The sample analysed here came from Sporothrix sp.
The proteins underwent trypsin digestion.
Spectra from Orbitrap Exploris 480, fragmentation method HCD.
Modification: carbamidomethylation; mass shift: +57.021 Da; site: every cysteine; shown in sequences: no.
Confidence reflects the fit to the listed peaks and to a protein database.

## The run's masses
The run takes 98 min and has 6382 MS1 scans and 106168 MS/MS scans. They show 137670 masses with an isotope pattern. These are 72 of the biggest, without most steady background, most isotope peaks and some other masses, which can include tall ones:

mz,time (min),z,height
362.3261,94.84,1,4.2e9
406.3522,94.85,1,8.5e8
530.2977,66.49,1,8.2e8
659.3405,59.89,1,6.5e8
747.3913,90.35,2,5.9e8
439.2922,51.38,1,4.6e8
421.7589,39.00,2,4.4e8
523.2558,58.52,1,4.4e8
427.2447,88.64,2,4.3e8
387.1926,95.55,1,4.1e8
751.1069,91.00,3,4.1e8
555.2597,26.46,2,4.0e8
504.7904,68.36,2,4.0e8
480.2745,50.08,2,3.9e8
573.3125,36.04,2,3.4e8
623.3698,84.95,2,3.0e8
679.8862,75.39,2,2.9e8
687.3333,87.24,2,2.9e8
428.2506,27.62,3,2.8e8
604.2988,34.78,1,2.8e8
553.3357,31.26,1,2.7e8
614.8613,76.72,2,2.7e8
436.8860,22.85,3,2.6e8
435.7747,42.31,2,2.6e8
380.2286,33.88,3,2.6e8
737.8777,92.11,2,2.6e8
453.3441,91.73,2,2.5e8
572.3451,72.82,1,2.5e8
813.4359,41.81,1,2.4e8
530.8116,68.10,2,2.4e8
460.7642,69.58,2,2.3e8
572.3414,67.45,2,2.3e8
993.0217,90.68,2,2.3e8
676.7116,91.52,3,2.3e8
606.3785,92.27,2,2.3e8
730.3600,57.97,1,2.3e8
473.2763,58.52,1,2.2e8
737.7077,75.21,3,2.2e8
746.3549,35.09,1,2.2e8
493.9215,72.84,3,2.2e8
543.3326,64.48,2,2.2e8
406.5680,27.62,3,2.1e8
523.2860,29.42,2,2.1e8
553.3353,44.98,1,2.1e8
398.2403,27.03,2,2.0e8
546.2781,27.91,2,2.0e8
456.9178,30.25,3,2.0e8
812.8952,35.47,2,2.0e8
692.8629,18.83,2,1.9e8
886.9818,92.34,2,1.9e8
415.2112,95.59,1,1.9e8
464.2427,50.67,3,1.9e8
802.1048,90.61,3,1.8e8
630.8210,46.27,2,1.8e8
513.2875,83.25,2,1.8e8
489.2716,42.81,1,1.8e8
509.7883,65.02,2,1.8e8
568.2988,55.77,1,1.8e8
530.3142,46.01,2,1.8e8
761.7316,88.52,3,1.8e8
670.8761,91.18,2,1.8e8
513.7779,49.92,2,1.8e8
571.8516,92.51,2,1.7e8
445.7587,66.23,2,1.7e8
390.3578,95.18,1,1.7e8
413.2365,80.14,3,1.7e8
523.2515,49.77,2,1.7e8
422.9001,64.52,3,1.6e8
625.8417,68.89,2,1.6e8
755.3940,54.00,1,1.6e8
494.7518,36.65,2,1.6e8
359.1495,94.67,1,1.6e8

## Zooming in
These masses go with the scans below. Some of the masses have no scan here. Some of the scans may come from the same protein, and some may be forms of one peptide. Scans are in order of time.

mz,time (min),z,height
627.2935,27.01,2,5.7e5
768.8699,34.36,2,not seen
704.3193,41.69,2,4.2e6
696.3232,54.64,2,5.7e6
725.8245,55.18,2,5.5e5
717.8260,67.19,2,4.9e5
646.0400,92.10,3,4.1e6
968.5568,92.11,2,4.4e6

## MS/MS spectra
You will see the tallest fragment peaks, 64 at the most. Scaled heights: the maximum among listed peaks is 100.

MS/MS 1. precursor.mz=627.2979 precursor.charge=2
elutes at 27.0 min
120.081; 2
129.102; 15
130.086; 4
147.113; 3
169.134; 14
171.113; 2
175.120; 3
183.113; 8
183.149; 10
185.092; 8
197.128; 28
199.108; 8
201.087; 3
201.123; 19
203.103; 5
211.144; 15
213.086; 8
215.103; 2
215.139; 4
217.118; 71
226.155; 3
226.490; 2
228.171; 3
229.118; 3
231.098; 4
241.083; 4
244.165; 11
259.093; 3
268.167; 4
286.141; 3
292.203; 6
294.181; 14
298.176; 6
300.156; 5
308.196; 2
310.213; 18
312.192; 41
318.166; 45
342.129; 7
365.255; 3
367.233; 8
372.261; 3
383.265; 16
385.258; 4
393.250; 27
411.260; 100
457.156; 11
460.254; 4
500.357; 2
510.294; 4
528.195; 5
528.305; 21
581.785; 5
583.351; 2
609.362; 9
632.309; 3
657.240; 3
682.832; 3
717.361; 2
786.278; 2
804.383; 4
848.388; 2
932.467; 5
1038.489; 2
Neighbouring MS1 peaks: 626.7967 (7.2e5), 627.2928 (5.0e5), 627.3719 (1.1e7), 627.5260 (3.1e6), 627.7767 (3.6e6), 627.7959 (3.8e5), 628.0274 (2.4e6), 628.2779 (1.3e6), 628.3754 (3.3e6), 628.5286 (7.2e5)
Interpreted peaks: [(120.081, "F immonium"), (175.120, "y1"), (215.103, "b2"), (286.141, "y5-17^2+"), (460.254, "y4"), (717.361, "y6"), (804.383, "y7"), (1038.489, "y9")]
Proposed peptide: VDSFSEQPTSR with an M+1 precursor
Certainty: 0.40

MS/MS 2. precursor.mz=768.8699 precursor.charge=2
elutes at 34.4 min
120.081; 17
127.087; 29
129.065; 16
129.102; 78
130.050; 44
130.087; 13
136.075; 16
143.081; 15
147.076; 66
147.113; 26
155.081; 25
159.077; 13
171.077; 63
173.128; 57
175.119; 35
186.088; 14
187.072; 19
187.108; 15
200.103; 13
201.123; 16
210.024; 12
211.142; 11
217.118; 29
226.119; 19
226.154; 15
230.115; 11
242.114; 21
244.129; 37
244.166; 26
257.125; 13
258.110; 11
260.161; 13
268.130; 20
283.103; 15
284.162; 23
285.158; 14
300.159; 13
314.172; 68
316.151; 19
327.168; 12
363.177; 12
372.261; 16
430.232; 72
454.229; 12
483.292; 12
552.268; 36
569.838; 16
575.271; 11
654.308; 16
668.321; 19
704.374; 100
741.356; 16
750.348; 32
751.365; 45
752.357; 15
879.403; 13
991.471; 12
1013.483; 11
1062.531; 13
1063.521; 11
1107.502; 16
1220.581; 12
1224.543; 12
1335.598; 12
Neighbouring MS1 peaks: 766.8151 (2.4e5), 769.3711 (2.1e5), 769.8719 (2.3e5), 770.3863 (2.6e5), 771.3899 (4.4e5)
Interpreted peaks: [(129.102, "y1-18"), (130.087, "y1-17"), (147.113, "y1"), (173.128, "a2"), (201.123, "b2"), (316.151, "b3"), (372.261, "y3"), (483.292, "y4-18"), (575.271, "y10^2+"), (668.321, "y12^2+"), (991.471, "y8"), (1062.531, "y9"), (1220.581, "y11"), (1335.598, "y12")]
Proposed peptide: SLDASAM(ox)DLDEPKK with an M+1 precursor
Certainty: 0.90

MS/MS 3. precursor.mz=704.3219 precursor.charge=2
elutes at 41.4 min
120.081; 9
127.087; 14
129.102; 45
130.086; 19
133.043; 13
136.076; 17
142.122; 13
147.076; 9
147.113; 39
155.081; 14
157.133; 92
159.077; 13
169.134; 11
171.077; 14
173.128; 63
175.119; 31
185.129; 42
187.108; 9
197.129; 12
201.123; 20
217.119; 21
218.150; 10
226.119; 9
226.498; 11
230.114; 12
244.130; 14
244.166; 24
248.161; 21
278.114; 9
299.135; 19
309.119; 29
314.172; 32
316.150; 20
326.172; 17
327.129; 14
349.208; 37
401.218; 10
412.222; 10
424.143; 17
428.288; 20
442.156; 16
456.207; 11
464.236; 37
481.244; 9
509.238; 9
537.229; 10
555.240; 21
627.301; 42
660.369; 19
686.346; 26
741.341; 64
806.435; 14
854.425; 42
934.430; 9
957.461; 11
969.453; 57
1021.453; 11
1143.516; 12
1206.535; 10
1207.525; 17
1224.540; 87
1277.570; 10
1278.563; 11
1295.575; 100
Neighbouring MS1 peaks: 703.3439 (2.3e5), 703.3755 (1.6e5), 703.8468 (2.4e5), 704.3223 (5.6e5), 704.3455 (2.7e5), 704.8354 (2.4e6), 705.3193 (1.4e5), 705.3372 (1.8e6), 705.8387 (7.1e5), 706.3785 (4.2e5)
Interpreted peaks: [(129.102, "y1-18"), (130.086, "y1-17"), (147.113, "y1"), (173.128, "a2"), (201.123, "b2"), (244.166, "y2"), (316.150, "b3"), (456.207, "b5-18"), (1021.453, "y9"), (1143.516, "y11-64"), (1207.525, "y11")]
Proposed peptide: SLDASAM(ox)DLDEPK
Certainty: 0.99

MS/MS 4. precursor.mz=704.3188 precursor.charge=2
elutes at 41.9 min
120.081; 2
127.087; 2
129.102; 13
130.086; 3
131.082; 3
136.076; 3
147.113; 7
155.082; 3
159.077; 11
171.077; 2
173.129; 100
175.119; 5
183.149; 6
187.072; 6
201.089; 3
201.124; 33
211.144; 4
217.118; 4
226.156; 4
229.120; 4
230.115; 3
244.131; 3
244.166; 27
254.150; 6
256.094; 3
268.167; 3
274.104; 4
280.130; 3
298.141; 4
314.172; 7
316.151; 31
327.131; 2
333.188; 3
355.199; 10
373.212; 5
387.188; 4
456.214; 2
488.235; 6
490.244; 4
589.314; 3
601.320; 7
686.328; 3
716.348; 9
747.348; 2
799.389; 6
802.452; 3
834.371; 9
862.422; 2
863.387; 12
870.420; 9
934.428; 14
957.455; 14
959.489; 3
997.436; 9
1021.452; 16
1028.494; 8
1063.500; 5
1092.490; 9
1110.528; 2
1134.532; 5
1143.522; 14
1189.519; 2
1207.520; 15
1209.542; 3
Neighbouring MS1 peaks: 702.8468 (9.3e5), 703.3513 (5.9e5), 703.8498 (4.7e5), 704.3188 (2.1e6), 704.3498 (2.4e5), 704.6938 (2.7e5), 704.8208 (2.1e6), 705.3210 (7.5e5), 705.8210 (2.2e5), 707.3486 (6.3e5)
Same precursor as scan 3. Recurring here: that scan's b2, b3, y1, y2, y9 and y11.
Interpreted peaks: [(129.102, "y1-18"), (130.086, "y1-17"), (131.082, "int AS-28"), (147.113, "y1"), (159.077, "int AS"), (173.129, "a2"), (187.072, "int DA"), (201.124, "b2"), (226.156, "y2-18"), (229.120, "int LD"), (230.115, "int ASA"), (244.166, "y2"), (256.094, "int DAS-18"), (274.104, "int DAS"), (298.141, "b3-18"), (316.151, "b3"), (355.199, "y3-18"), (373.212, "y3"), (387.188, "b4"), (456.214, "b5-18"), (488.235, "y4"), (601.320, "y5"), (716.348, "y6"), (799.389, "y7-64"), (863.387, "y7"), (870.420, "y8-64"), (934.428, "y8"), (957.455, "y9-64"), (1021.452, "y9"), (1028.494, "y10-64"), (1092.490, "y10"), (1143.522, "y11-64"), (1207.520, "y11")]
Proposed peptide: SLDASAM(ox)DLDEPK
Certainty: 0.99

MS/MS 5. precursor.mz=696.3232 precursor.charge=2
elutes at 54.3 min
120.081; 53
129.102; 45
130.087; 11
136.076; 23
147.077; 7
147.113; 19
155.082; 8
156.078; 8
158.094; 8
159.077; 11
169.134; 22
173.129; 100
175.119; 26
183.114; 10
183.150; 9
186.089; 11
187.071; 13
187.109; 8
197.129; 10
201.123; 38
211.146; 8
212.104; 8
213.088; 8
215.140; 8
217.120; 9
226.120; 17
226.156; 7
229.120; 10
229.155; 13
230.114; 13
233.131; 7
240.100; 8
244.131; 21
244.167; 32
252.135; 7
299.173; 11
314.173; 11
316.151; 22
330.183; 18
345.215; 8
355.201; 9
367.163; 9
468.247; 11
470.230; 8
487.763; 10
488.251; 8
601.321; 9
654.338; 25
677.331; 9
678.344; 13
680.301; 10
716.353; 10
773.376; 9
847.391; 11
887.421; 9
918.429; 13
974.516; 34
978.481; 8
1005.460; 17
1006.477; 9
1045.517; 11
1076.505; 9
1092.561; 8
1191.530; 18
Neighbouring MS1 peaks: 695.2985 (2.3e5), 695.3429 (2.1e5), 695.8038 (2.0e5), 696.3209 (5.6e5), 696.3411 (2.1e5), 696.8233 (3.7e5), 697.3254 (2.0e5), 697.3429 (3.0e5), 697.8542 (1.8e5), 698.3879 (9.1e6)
Relative to scan 4, the neutral mass is about 15.99 Da lighter. Recurring here: scan 4's b2, b3, y1, y2, y5 and y6. Shifted by that mass: scan 4's y7 to 847.391, y8 to 918.429, y9 to 1005.460, y10 to 1076.505, y11 to 1191.530.
Interpreted peaks: [(129.102, "y1-18"), (130.087, "y1-17"), (147.113, "y1"), (173.129, "a2"), (183.114, "b2-18"), (201.123, "b2"), (212.104, "int ASA-18"), (226.156, "y2-18"), (230.114, "int ASA"), (244.167, "y2"), (316.151, "b3"), (355.201, "y3-18"), (470.230, "y4-18"), (601.321, "y5"), (716.353, "y6"), (847.391, "y7"), (918.429, "y8"), (1005.460, "y9"), (1076.505, "y10"), (1191.530, "y11")]
Proposed peptide: SLDASAMDLDEPK
Certainty: 0.99

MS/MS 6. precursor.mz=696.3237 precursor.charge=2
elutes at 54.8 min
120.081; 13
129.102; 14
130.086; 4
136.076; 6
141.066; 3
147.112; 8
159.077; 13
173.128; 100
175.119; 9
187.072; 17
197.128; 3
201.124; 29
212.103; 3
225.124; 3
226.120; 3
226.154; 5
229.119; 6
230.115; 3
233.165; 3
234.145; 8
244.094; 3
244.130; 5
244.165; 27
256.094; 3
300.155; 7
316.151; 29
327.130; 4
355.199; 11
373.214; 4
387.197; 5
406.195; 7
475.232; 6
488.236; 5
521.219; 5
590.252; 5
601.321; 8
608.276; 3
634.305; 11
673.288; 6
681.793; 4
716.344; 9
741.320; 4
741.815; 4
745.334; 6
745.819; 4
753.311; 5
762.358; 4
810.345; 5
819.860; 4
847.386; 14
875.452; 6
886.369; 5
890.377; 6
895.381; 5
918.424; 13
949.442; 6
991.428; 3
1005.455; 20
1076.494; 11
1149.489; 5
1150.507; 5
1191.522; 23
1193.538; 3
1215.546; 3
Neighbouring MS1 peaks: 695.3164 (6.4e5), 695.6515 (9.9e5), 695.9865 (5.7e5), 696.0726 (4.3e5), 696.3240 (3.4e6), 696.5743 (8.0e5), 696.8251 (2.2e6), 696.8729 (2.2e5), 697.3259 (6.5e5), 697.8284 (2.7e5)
Same precursor as scan 5. Shared peaks include that scan's y2, y5, y6, y7, y8, y9, y10 and y11.
Interpreted peaks: [(129.102, "y1-18"), (130.086, "y1-17"), (141.066, "int AS-18"), (147.112, "y1"), (159.077, "int AS"), (173.128, "a2"), (187.072, "int DA"), (201.124, "b2"), (212.103, "int ASA-18"), (226.154, "y2-18"), (229.119, "int LD"), (230.115, "int ASA"), (244.165, "y2"), (300.155, "int LDA"), (316.151, "b3"), (355.199, "y3-18"), (488.236, "y4"), (601.321, "y5"), (716.344, "y6"), (847.386, "y7"), (918.424, "y8"), (1005.455, "y9"), (1076.494, "y10"), (1191.522, "y11")]
Proposed peptide: SLDASAMDLDEPK
Certainty: 0.99

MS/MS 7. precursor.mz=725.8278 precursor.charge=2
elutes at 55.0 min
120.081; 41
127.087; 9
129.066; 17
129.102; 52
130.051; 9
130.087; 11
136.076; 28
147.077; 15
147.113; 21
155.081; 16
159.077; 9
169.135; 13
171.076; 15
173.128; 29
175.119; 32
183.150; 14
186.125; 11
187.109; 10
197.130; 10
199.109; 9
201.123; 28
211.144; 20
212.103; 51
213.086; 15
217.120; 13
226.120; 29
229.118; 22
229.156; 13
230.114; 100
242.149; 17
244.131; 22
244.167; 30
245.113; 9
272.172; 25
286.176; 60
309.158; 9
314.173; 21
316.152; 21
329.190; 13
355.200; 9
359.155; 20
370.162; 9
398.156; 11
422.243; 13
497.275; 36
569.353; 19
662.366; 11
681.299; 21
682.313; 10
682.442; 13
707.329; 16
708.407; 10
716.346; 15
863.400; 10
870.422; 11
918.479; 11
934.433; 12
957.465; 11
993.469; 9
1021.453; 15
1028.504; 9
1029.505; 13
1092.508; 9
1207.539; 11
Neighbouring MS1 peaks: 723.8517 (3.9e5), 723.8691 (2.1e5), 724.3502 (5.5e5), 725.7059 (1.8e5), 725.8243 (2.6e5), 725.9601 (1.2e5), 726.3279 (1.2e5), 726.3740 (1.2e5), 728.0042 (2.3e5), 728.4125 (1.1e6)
Compared with scan 3, the neutral mass is about 43.01 Da heavier. Recurring here: scan 3's y1, y2, y9 and y11. Shifted by that mass: scan 3's b2 to 244.131, b3 to 359.155.
Interpreted peaks: [(129.102, "y1-18"), (130.087, "y1-17"), (147.113, "y1"), (226.120, "b2-18"), (244.131, "b2"), (244.167, "y2"), (355.200, "y3-18"), (359.155, "b3"), (716.346, "y6"), (863.400, "y7"), (870.422, "y8-64"), (934.433, "y8"), (1021.453, "y9"), (1092.508, "y10"), (1207.539, "y11")]
Proposed peptide: (carb)-SLDASAM(ox)DLDEPK
Certainty: 0.80

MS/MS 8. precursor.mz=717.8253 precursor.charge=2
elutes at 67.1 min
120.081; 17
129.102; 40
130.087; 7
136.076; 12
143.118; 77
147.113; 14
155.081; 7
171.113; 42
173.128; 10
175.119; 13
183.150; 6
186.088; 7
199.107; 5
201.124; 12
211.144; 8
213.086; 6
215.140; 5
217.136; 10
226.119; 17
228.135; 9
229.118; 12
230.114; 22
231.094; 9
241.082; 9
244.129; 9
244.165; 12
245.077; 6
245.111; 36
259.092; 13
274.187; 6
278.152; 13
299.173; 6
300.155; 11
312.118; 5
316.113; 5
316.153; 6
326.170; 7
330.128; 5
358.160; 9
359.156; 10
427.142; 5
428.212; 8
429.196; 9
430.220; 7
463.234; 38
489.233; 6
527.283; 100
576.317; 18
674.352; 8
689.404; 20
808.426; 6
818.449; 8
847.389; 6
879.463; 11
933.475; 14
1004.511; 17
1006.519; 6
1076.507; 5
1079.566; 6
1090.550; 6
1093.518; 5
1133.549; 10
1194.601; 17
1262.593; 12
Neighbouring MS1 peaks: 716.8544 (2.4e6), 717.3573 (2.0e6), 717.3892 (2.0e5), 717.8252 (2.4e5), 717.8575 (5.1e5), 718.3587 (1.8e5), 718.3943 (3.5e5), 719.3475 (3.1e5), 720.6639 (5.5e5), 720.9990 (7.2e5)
Interpreted peaks: [(129.102, "y1-18"), (130.087, "y1-17"), (147.113, "y1"), (226.119, "b2-18"), (244.129, "b2"), (244.165, "y2"), (359.156, "b3"), (847.389, "y7"), (1076.507, "y10")]
Proposed peptide: (carb)-SLDASAMDLDEPK
Certainty: 0.40

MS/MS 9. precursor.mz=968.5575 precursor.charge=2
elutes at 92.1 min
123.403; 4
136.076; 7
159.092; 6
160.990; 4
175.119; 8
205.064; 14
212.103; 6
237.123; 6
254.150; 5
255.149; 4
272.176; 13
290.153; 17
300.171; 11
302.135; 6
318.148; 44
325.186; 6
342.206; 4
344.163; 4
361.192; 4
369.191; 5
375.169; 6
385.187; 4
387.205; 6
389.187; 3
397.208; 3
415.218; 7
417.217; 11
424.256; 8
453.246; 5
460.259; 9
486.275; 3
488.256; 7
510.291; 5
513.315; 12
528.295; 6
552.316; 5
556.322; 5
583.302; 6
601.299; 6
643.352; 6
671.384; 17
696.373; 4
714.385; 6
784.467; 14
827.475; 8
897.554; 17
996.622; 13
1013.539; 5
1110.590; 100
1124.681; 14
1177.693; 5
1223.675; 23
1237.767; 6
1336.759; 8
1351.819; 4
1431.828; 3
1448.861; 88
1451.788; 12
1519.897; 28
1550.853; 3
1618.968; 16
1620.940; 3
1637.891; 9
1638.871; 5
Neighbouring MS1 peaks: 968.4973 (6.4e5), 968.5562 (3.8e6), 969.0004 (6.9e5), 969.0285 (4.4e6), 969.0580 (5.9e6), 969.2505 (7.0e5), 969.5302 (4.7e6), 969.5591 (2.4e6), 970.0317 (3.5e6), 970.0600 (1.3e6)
Interpreted peaks: [(175.119, "y1"), (205.064, "b2"), (212.103, "int PN"), (254.150, "b3-64"), (290.153, "a3"), (300.171, "y3-17"), (318.148, "b3"), (325.186, "int PNL"), (417.217, "b4"), (424.256, "b5-64"), (453.246, "int PNLQ"), (460.259, "a5"), (488.256, "b5"), (513.315, "y5"), (552.316, "int PNLQV"), (671.384, "y7"), (784.467, "y8"), (897.554, "y9"), (996.622, "y10"), (1124.681, "y11"), (1237.767, "y12"), (1351.819, "y13"), (1431.828, "y14-17"), (1448.861, "y14"), (1519.897, "y15"), (1618.968, "y16")]
Proposed peptide: M(ox)GIVAPNLQVILGTPVAAR
Certainty: 0.99

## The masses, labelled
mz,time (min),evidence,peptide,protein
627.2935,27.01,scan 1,VDSFSEQPTSR with an M+1 precursor (only a guess),"nop56, if the peptide is right"
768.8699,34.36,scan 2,SLDASAM(ox)DLDEPKK with an M+1 precursor,nop56
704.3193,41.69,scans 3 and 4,SLDASAM(ox)DLDEPK,nop56
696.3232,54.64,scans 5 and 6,SLDASAMDLDEPK,nop56
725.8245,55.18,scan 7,(carb)-SLDASAM(ox)DLDEPK (uncertain),"nop56, if the peptide is right"
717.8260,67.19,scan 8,(carb)-SLDASAMDLDEPK (only a guess),"nop56, if the peptide is right"
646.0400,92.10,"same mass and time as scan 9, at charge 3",M(ox)GIVAPNLQVILGTPVAAR,nop56
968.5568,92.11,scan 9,M(ox)GIVAPNLQVILGTPVAAR,nop56

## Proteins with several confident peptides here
- Scans 2, 3, 4, 5, 6 and 9: 3 peptides of Nucleolar protein 56 (nop56, A0ABP0DRV9, Sporothrix epigloea). These scans cover residues 298-316 and 493-506 of its 514 residues. Scans 1, 7 and 8 may belong here too.